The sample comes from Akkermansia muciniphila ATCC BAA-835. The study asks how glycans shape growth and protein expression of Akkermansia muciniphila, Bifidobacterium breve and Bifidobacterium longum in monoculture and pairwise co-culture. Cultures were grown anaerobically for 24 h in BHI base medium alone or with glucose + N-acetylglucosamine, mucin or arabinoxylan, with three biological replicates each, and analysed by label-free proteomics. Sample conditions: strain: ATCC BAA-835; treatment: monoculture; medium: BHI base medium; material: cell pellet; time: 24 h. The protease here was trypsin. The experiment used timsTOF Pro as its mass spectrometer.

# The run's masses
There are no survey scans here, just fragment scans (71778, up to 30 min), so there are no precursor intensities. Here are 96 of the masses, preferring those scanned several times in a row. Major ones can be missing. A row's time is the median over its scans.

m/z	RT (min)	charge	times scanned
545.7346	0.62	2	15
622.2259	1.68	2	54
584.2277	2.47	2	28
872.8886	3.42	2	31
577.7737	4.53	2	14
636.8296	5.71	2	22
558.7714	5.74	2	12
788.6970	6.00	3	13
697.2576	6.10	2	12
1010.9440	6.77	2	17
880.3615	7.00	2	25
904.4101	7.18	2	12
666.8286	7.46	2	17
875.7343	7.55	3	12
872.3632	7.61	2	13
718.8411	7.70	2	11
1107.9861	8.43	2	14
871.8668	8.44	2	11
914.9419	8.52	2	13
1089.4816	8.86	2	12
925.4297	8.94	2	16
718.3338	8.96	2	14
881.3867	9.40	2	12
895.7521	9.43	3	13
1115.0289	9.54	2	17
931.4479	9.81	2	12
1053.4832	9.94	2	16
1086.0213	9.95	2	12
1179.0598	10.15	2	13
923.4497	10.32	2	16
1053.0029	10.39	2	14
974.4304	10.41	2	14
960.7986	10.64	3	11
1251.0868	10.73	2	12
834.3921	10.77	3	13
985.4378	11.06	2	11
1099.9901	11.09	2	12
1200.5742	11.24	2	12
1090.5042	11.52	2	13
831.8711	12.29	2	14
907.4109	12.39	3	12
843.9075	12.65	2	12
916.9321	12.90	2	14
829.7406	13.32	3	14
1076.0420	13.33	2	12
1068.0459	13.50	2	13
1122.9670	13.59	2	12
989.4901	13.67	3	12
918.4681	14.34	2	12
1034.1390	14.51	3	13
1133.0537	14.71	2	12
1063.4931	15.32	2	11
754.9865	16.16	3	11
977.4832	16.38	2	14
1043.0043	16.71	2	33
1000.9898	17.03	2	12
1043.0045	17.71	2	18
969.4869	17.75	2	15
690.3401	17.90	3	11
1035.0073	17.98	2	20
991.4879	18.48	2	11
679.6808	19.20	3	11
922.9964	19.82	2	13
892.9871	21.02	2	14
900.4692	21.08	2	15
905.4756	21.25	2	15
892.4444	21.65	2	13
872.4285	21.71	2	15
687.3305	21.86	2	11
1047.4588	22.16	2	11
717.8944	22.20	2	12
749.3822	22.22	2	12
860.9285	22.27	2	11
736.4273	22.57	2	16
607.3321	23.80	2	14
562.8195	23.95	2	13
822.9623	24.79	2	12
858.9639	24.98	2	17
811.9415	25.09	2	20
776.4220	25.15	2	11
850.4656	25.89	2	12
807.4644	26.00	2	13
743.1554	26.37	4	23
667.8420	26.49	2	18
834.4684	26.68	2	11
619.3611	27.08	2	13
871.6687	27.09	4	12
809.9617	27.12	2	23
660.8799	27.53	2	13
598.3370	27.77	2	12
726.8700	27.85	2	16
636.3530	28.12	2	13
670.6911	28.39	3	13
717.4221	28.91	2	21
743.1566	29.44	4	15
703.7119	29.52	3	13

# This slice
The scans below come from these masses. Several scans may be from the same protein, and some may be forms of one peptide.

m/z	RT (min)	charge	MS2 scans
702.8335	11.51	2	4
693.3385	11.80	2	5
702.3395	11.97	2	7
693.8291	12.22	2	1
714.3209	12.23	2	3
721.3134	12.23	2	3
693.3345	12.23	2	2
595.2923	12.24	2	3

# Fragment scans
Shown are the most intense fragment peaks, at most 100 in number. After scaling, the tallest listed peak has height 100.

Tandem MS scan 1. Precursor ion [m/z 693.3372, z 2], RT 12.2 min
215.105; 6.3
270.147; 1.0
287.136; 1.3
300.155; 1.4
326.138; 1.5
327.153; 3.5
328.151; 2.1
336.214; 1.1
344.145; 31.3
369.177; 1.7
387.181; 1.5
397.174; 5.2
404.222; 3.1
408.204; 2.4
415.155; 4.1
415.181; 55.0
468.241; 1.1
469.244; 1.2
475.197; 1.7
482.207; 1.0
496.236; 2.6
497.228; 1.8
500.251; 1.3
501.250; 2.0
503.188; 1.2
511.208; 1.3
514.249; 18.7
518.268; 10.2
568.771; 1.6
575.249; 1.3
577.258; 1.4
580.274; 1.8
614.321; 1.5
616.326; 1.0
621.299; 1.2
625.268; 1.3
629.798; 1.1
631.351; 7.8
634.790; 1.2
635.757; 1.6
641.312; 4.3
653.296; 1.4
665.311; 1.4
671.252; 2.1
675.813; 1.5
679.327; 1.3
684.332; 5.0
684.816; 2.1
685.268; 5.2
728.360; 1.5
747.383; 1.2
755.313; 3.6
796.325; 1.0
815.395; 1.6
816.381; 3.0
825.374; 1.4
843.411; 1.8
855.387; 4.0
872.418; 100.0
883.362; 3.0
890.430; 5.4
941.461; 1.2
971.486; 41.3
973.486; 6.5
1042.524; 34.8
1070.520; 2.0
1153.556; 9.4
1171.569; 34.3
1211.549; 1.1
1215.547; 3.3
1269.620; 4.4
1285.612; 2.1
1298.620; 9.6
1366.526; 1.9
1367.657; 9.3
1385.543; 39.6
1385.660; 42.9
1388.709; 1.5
Candidate: DVEAVGSD(-h2o)INSAAR (favoured, 70%); or DVEAVGS(-h2o)DINSAAR (outside chance, 20%)
From: Entericidin EcnAB (Amuc_0580, B2UPE0)
What each peak is (top candidate):
y9+ 872.418
b4+ 415.181
parent+ 1385.660
y10+ 971.486
y11+ 1042.524
y12+ 1171.569
b3+ 344.145
b5+ 514.249
y5+ 518.268
y12-H2O+ 1153.556
y6+ 631.351
b2+ 215.105
b4-H2O+ 397.174
parent-H2O++ 684.332
y9-NH3+ 855.387
b8+ 755.313
y4+ 404.222
b5-H2O+ 496.236
y8++ 408.204
parent-NH3++ 684.816
y8+ 815.395
y6-NH3+ 614.321
b3-H2O+ 326.138
y7+ 728.360
int VEA 300.155
y5-H2O+ 500.251
b13+ 1211.549

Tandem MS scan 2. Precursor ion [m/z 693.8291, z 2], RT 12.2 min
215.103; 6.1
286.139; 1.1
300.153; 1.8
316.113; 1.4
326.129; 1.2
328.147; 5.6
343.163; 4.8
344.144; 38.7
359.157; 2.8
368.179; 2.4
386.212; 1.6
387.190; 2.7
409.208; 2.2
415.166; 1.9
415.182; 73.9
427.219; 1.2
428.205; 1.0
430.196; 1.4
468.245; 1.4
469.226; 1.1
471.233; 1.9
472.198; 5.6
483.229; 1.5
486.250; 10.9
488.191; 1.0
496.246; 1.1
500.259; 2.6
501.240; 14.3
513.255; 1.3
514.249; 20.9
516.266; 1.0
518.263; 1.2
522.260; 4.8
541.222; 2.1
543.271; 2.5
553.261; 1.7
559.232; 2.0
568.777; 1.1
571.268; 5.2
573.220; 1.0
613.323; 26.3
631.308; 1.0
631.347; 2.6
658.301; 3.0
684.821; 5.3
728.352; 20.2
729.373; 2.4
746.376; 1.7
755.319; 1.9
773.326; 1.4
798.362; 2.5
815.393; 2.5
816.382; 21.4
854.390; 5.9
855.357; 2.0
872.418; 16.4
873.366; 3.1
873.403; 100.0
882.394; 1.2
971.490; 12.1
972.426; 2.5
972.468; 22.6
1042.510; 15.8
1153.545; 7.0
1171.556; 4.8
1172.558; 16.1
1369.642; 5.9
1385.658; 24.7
Candidate: DVEAVGSDIN(-nh3)SAAR (favoured, 65%)
From: Entericidin EcnAB (Amuc_0580, B2UPE0), if the peptide is right
What each peak is:
y9+ 873.403
b4+ 415.182
b3+ 344.144
y10+ 972.468
y8+ 816.382
b5+ 514.249
y12+ 1172.558
y5+ 501.240
b2+ 215.103
parent-H2O++ 684.821
b6+ 571.268
y11++ 522.260
b7+ 658.301
int VGSD 359.157
y8-H2O+ 798.362
b8-H2O+ 755.319
int VEA 300.153
b6-H2O+ 553.261
y4-H2O+ 386.212
y5-H2O+ 483.229
b8+ 773.326
y11-H2O++ 513.255
b3-H2O+ 326.129
b5-H2O+ 496.246
y9-H2O++ 428.205

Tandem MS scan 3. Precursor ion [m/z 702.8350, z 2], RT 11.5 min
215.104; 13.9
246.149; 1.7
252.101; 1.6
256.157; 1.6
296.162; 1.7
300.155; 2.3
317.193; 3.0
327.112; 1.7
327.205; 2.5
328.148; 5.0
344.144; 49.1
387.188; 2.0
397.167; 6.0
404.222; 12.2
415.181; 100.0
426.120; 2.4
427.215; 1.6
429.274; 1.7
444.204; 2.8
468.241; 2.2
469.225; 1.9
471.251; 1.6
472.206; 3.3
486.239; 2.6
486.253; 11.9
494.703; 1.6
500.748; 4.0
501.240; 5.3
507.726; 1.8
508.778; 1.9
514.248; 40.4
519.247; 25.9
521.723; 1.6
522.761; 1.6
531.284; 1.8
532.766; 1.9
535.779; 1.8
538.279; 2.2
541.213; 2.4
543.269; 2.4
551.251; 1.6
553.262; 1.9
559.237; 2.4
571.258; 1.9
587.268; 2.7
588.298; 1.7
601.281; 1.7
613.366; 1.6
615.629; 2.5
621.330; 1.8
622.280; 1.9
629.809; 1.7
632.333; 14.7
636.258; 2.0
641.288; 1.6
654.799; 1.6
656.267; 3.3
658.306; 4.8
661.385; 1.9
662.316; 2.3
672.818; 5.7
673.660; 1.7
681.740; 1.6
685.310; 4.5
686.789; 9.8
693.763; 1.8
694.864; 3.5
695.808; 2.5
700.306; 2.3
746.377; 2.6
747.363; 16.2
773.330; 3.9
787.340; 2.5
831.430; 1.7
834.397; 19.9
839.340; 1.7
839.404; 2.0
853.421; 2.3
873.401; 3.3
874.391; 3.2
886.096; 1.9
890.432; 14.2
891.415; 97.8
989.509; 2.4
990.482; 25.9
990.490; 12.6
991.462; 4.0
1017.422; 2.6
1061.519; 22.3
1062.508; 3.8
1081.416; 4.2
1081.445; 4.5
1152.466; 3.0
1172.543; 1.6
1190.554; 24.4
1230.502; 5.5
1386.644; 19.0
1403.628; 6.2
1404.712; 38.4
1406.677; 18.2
Candidate: DVEAVGSDIN(deam)SAAR (secure, 99%)
From: Entericidin EcnAB (Amuc_0580, B2UPE0)
What each peak is:
b4+ 415.181
y9+ 891.415
b3+ 344.144
b5+ 514.248
y5+ 519.247
y10+ 990.482
y12+ 1190.554
y11+ 1061.519
y8+ 834.397
y7+ 747.363
y6+ 632.333
b2+ 215.104
y4+ 404.222
a5+ 486.253
b4-H2O+ 397.167
y5-H2O+ 501.240
b7+ 658.306
b8+ 773.330
y9-H2O+ 873.401
y9-NH3+ 874.391
y3+ 317.193
y12-NH3++ 587.268
int VEA 300.155
a4+ 387.188
b6-H2O+ 553.262
y12-H2O+ 1172.543

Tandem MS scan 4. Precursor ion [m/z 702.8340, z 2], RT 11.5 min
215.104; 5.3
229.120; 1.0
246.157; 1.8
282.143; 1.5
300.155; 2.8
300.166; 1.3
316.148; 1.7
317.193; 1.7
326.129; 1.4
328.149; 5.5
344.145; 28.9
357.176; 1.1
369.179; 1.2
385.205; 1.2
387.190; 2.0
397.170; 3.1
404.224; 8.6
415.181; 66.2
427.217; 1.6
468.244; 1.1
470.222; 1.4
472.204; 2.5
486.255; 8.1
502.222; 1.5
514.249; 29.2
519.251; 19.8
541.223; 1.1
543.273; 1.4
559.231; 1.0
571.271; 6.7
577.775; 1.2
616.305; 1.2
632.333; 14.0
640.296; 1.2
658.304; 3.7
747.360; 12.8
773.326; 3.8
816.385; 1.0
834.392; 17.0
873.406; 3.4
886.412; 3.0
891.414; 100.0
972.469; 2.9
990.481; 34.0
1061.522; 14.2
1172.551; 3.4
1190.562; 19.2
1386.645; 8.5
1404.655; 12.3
The same precursor as scan 3 and at about the same time. Recurring here: scan 3's y5+, y6+, y7+, y8+, y9+, y10+, y11+ and y12+.
Candidate: DVEAVGSDIN(deam)SAAR (secure, 99%)
From: Entericidin EcnAB (Amuc_0580, B2UPE0)
What each peak is:
y9+ 891.414
b4+ 415.181
y10+ 990.481
b5+ 514.249
b3+ 344.145
y5+ 519.251
y12+ 1190.562
y8+ 834.392
y11+ 1061.522
y6+ 632.333
y7+ 747.360
parent+ 1404.655
y4+ 404.224
a5+ 486.255
b6+ 571.271
b2+ 215.104
b8+ 773.326
b7+ 658.304
y12-H2O+ 1172.551
y9-H2O+ 873.406
b4-H2O+ 397.170
b9+ 886.412
y10-H2O+ 972.469
int VEA 300.155
y2+ 246.157
a3+ 316.148
y3+ 317.193
y5-NH3+ 502.222
int VEA-H2O 282.143
a6+ 543.273
y3-NH3+ 300.166
b7-H2O+ 640.296
int EAVG 357.176
int VE 229.120
y8-H2O+ 816.385

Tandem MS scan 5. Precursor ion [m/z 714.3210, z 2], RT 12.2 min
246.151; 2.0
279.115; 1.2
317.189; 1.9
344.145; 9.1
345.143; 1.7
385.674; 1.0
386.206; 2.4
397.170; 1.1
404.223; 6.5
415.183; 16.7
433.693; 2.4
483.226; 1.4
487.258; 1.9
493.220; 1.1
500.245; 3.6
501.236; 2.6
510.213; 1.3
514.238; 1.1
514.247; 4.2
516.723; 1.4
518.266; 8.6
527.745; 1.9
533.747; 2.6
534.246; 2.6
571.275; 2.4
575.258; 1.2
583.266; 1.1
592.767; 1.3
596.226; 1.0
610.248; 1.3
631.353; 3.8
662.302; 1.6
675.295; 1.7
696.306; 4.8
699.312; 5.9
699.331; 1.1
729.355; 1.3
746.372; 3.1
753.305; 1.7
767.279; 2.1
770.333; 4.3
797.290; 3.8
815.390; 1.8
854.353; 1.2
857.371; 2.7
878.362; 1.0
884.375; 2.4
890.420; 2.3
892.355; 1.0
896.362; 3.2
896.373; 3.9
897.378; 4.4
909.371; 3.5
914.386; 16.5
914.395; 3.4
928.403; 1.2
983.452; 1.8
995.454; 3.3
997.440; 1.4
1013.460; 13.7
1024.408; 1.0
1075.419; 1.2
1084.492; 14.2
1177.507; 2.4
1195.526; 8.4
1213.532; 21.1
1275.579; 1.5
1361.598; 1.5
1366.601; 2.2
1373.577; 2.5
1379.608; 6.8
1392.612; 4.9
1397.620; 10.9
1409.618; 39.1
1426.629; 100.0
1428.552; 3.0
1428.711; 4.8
Against scan 3, this peptide measures about 22.97 Da heavier. The peaks in common include scan 3's b3+, b4+, b5+, y3+ and y4+. Moved by the same mass: that scan's y7+ to 770.333, y8+ to 857.371, y9+ to 914.395, y10+ to 1013.460, y11+ to 1084.492.
Candidate: DVEAVGSDINSAAR with an aluminium ion in place of three protons (+23.958 Da) (unlocalised) (probable, 90%)
From: Entericidin EcnAB (Amuc_0580, B2UPE0)
What each peak is:
y12+ 1213.532
b4+ 415.183
y11+ 1084.492
y10+ 1013.460
b3+ 344.145
y5+ 518.266
y12-H2O+ 1195.526
y4+ 404.223
y9-NH3+ 897.378
y7+ 770.333
b5+ 514.247
y9-H2O+ 896.373
y6+ 631.353
b8+ 797.290
y9+ 914.395
y10-H2O+ 995.454
y8+ 857.371
y11-NH3++ 534.246
y11-H2O++ 533.747
y5-NH3+ 501.236
b6+ 571.275
int INSA 386.206
y2+ 246.151
y3+ 317.189
y7-NH3+ 753.305
b4-H2O+ 397.170
b9-H2O+ 892.355
y7++ 385.674
b10+ 1024.408

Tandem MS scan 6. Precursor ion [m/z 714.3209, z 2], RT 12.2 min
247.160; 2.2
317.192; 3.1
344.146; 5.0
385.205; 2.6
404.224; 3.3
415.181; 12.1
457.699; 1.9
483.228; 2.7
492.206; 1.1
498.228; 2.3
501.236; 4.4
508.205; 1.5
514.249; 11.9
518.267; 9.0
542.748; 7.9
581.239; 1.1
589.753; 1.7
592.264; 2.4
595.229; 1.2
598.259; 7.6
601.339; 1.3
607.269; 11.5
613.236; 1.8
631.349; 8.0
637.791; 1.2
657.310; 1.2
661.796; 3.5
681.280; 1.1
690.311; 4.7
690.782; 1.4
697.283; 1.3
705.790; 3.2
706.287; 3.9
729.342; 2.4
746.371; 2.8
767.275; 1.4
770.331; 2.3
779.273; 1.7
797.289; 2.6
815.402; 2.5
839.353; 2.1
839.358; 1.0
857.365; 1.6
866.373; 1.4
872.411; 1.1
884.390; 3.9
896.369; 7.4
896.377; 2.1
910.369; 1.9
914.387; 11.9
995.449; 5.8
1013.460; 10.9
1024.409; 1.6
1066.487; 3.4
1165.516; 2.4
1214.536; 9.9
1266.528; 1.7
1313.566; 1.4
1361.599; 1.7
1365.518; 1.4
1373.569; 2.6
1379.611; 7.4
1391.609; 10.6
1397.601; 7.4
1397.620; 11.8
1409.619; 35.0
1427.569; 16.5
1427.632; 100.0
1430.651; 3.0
Same precursor as scan 5 and at about the same time. Shared peaks include scan 5's y3+, y4+, y5+, y6+, y7+, y8+, y9+ and y10+.
Candidate: DVEAVGSDINSAAR plus an aluminium ion in place of three protons (+23.958 Da), site not determined (probable, 90%)
From: Entericidin EcnAB (Amuc_0580, B2UPE0)
What each peak is:
parent+ 1427.632
b4+ 415.181
b5+ 514.249
y9+ 914.387
y12++ 607.269
y10+ 1013.460
y5+ 518.267
y6+ 631.349
y11++ 542.748
y12-H2O++ 598.259
y10-H2O+ 995.449
b3+ 344.146
y5-NH3+ 501.236
y11-H2O+ 1066.487
y4+ 404.224
y3+ 317.192
b8+ 797.289
y7+ 770.331
y10-H2O++ 498.228
y9-H2O+ 896.377
y9++ 457.699
b9+ 910.369
b8-H2O+ 779.273
y8+ 857.365
b10+ 1024.409
y8-H2O+ 839.358

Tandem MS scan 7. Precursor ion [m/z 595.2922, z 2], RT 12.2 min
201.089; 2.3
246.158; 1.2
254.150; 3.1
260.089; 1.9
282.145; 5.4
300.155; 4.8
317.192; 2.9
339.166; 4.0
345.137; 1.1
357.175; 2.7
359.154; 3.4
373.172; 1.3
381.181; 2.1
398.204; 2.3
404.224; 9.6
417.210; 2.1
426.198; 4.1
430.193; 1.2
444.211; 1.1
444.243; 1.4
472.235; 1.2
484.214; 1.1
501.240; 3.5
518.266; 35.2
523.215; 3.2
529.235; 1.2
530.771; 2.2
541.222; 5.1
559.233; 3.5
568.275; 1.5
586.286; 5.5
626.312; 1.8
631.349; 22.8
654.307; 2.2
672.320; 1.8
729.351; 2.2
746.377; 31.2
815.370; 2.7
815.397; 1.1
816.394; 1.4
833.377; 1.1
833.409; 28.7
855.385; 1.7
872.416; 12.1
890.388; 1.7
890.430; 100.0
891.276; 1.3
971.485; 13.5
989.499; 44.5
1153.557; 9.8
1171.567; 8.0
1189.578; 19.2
Relative to scan 4, the neutral mass is about 215.08 Da lighter. Shared peaks include that scan's y2+, y3+ and y4+.
Candidate: EAVGSDINSAAR (secure, 99%)
From: Entericidin EcnAB (Amuc_0580, B2UPE0)
What each peak is:
y9+ 890.430
y10+ 989.499
y5+ 518.266
y7+ 746.377
y8+ 833.409
y6+ 631.349
parent+ 1189.578
y10-H2O+ 971.485
y9-H2O+ 872.416
y4+ 404.224
parent-H2O++ 586.286
b3-H2O+ 282.145
b6-H2O+ 541.222
b3+ 300.155
b5-H2O+ 426.198
b4-H2O+ 339.166
b6+ 559.233
y5-NH3+ 501.240
int VGSD 359.154
y3+ 317.192
b4+ 357.175
b2+ 201.089
b7-H2O+ 654.307
y11++ 530.771
y7-NH3+ 729.351
y8++ 417.210
int GSD 260.089
b7+ 672.320
b9-H2O+ 855.385
int GSDI 373.172
int SDIN 430.193
y2+ 246.158
b5+ 444.211
y8-H2O+ 815.397

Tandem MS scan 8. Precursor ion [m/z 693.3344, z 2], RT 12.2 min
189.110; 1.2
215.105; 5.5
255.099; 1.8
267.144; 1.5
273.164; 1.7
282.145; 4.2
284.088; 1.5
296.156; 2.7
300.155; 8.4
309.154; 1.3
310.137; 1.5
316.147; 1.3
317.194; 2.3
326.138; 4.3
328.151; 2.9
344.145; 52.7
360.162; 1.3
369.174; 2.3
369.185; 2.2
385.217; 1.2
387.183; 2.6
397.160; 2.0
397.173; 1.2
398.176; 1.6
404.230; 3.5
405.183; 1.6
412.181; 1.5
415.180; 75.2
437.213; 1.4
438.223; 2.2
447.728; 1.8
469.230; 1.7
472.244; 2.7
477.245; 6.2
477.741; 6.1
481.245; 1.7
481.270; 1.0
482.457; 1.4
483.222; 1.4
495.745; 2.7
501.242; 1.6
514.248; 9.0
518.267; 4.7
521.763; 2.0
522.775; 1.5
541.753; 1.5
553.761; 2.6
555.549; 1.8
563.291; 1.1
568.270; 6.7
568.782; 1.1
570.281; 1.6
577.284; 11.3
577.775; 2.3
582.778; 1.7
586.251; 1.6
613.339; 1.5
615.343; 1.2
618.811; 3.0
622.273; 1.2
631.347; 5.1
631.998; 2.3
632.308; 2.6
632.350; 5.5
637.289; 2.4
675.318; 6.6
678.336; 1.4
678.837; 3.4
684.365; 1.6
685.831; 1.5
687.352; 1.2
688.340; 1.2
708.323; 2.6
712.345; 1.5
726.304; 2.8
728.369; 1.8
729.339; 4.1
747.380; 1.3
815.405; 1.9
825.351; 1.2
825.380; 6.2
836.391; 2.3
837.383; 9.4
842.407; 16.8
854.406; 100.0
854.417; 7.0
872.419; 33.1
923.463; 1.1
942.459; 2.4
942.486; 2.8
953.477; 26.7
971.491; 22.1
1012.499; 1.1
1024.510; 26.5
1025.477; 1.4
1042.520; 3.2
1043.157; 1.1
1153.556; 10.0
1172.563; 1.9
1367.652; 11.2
Against scan 4, the neutral mass is about 19.00 Da lighter. Recurring here: scan 4's b2+, b3+, b4+, b5+, y3+ and y4+. Moved by the same mass: scan 4's y7+ to 728.369, y8+ to 815.405, y9+ to 872.419, y10+ to 971.491, y11+ to 1042.520.
Candidate: DVEAVGSD(-h2o)INSAAR (uncertain, 55%); or DVEAVGS(-h2o)DINSAAR (outside chance, 30%)
From: Entericidin EcnAB (Amuc_0580, B2UPE0)
What each peak is (top candidate):
b4+ 415.180
b3+ 344.145
y9+ 872.419
y10-H2O+ 953.477
y11-H2O+ 1024.510
y10+ 971.491
y12-H2O++ 577.284
y12-H2O+ 1153.556
b5+ 514.248
int VEA 300.155
y9-H2O+ 854.417
y10-H2O++ 477.245
y10-NH3++ 477.741
b2+ 215.105
y6+ 631.347
y5+ 518.267
b3-H2O+ 326.138
int VEA-H2O 282.145
y4+ 404.230
y11+ 1042.520
y12-NH3++ 577.775
y3+ 317.194
y11++ 521.763
y8+ 815.405
y7+ 728.369
y5-NH3+ 501.242
y6-H2O+ 613.339
int SD(-h2o)IN 412.181
a3+ 316.147
b4-H2O+ 397.173

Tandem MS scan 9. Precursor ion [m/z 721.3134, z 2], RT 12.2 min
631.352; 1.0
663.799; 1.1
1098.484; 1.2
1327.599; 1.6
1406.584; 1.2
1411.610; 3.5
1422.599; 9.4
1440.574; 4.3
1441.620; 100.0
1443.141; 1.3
Candidate: DVEAVGSDINSAAR with a calcium ion in place of two protons (+37.947 Da) (unlocalised) (uncertain, 40%)
From: Entericidin EcnAB (Amuc_0580, B2UPE0), if the peptide is right
What each peak is:
parent+ 1441.620
y11+ 1098.484
y13++ 663.799
y6+ 631.352

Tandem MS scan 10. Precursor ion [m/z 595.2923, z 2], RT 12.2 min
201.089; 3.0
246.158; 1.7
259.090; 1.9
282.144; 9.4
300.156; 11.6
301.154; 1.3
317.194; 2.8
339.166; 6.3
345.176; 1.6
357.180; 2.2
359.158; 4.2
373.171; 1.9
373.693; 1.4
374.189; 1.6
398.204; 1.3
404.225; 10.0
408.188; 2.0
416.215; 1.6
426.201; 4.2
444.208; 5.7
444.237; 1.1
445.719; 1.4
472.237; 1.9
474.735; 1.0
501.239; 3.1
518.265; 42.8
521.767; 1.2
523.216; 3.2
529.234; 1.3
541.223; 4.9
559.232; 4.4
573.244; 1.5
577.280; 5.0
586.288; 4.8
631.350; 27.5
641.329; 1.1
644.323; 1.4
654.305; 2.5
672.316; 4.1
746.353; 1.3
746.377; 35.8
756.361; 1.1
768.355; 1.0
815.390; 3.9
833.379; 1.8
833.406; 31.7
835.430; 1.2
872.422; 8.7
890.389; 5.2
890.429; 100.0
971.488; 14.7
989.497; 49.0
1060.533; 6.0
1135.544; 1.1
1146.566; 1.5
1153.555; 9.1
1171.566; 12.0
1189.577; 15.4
The same precursor as scan 7 and at about the same time. Recurring here: that scan's y3+, y4+, y5+, y6+, y7+, y8+, y9+ and y10+.
Candidate: EAVGSDINSAAR (secure, 99%)
From: Entericidin EcnAB (Amuc_0580, B2UPE0)
What each peak is:
y9+ 890.429
y10+ 989.497
y5+ 518.265
y7+ 746.377
y8+ 833.406
y6+ 631.350
parent+ 1189.577
y10-H2O+ 971.488
b3+ 300.156
y4+ 404.225
b3-H2O+ 282.144
y9-H2O+ 872.422
b4-H2O+ 339.166
y11+ 1060.533
b5+ 444.208
b6-H2O+ 541.223
parent-H2O++ 586.288
b6+ 559.232
int VGSD 359.158
b5-H2O+ 426.201
b7+ 672.316
y8-H2O+ 815.390
y5-NH3+ 501.239
b2+ 201.089
y3+ 317.194
b7-H2O+ 654.305
b4+ 357.180
int GSDI 373.171
y2+ 246.158
a5+ 416.215
y7++ 373.693
a7+ 644.323
y9++ 445.719
y11-H2O++ 521.767
b8-H2O+ 768.355

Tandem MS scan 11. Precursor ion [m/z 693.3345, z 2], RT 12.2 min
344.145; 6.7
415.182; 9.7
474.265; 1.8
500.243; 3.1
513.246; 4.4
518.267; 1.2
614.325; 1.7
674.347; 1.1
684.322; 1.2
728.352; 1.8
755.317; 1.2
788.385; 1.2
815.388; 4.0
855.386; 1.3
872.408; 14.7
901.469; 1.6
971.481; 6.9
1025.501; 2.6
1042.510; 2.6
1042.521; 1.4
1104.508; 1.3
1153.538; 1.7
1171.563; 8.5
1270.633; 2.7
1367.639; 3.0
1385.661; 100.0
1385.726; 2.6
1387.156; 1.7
Relative to scan 4, this peptide measures about 19.00 Da lighter. The peaks in common include that scan's b3+ and b4+. Shifted by that mass: that scan's y7+ to 728.352, y8+ to 815.388, y9+ to 872.408, y10+ to 971.481, y11+ to 1042.521.
Candidate: DVEAVGSD(-h2o)INSAAR (favoured, 70%); or DVEAVGS(-h2o)DINSAAR (outside chance, 15%)
From: Entericidin EcnAB (Amuc_0580, B2UPE0)
What each peak is (top candidate):
parent+ 1385.661
y9+ 872.408
b4+ 415.182
y12+ 1171.563
y10+ 971.481
b3+ 344.145
y11-NH3++ 513.246
y8+ 815.388
y13+ 1270.633
y11-NH3+ 1025.501
y7+ 728.352
y6-NH3+ 614.325
y12-H2O+ 1153.538
y11+ 1042.521
y9-NH3+ 855.386
y5+ 518.267
b8+ 755.317
parent-H2O++ 684.322

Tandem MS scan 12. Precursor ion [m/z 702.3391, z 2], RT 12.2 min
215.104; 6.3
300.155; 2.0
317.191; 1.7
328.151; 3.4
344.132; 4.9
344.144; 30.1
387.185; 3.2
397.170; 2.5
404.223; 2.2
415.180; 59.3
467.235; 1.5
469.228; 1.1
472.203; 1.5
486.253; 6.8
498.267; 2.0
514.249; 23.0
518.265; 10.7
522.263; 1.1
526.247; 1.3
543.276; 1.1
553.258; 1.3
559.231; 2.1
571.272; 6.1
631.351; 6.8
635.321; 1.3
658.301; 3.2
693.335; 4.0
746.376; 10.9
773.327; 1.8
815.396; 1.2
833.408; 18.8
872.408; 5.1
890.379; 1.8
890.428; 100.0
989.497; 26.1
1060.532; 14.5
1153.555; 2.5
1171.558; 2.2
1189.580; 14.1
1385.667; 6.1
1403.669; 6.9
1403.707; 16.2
Against scan 4, this peptide measures about 0.99 Da lighter. Recurring here: scan 4's b3+, b4+, b5+, b6+, b7+, b8+, y3+ and y4+. Moved by the same mass: that scan's y5+ to 518.265, y6+ to 631.351, y7+ to 746.376, y8+ to 833.408, y9+ to 890.428.
Candidate: DVEAVGSDINSAAR (secure, 99%)
From: Entericidin EcnAB (Amuc_0580, B2UPE0)
What each peak is:
y9+ 890.428
b4+ 415.180
b3+ 344.144
y10+ 989.497
b5+ 514.249
y8+ 833.408
y11+ 1060.532
y12+ 1189.580
y7+ 746.376
y5+ 518.265
parent+ 1403.669
y6+ 631.351
a5+ 486.253
b2+ 215.104
b6+ 571.272
parent-H2O++ 693.335
a4+ 387.185
b7+ 658.301
b4-H2O+ 397.170
y12-H2O+ 1171.558
y4+ 404.223
int VEA 300.155
b8+ 773.327
y3+ 317.191
b6-H2O+ 553.258
y8-H2O+ 815.396
a6+ 543.276

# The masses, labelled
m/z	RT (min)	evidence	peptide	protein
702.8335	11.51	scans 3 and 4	DVEAVGSDIN(deam)SAAR	Entericidin EcnAB (B2UPE0)
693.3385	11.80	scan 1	DVEAVGSD(-h2o)INSAAR (site uncertain)	Entericidin EcnAB (B2UPE0)
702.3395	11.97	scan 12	DVEAVGSDINSAAR	Entericidin EcnAB (B2UPE0)
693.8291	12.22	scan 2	DVEAVGSDIN(-nh3)SAAR (uncertain)	Entericidin EcnAB (B2UPE0), if the peptide is right
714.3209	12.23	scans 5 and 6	DVEAVGSDINSAAR with an aluminium ion in place of three protons (+23.958 Da) (unlocalised)	Entericidin EcnAB (B2UPE0)
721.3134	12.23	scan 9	DVEAVGSDINSAAR, carrying a calcium ion in place of two protons (+37.947 Da) at an undetermined site (only a guess)	Entericidin EcnAB (B2UPE0), if the peptide is right
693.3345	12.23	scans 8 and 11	DVEAVGSD(-h2o)INSAAR (site uncertain)	Entericidin EcnAB (B2UPE0)
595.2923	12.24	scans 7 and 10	EAVGSDINSAAR	Entericidin EcnAB (B2UPE0)

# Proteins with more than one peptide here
- Scans 1, 3, 4, 5, 6, 7, 8, 10, 11 and 12: 2 peptides of Entericidin EcnAB (Amuc_0580, B2UPE0). These scans cover residues 28-41 of its 47 residues. Scans 2 and 9 may belong here too.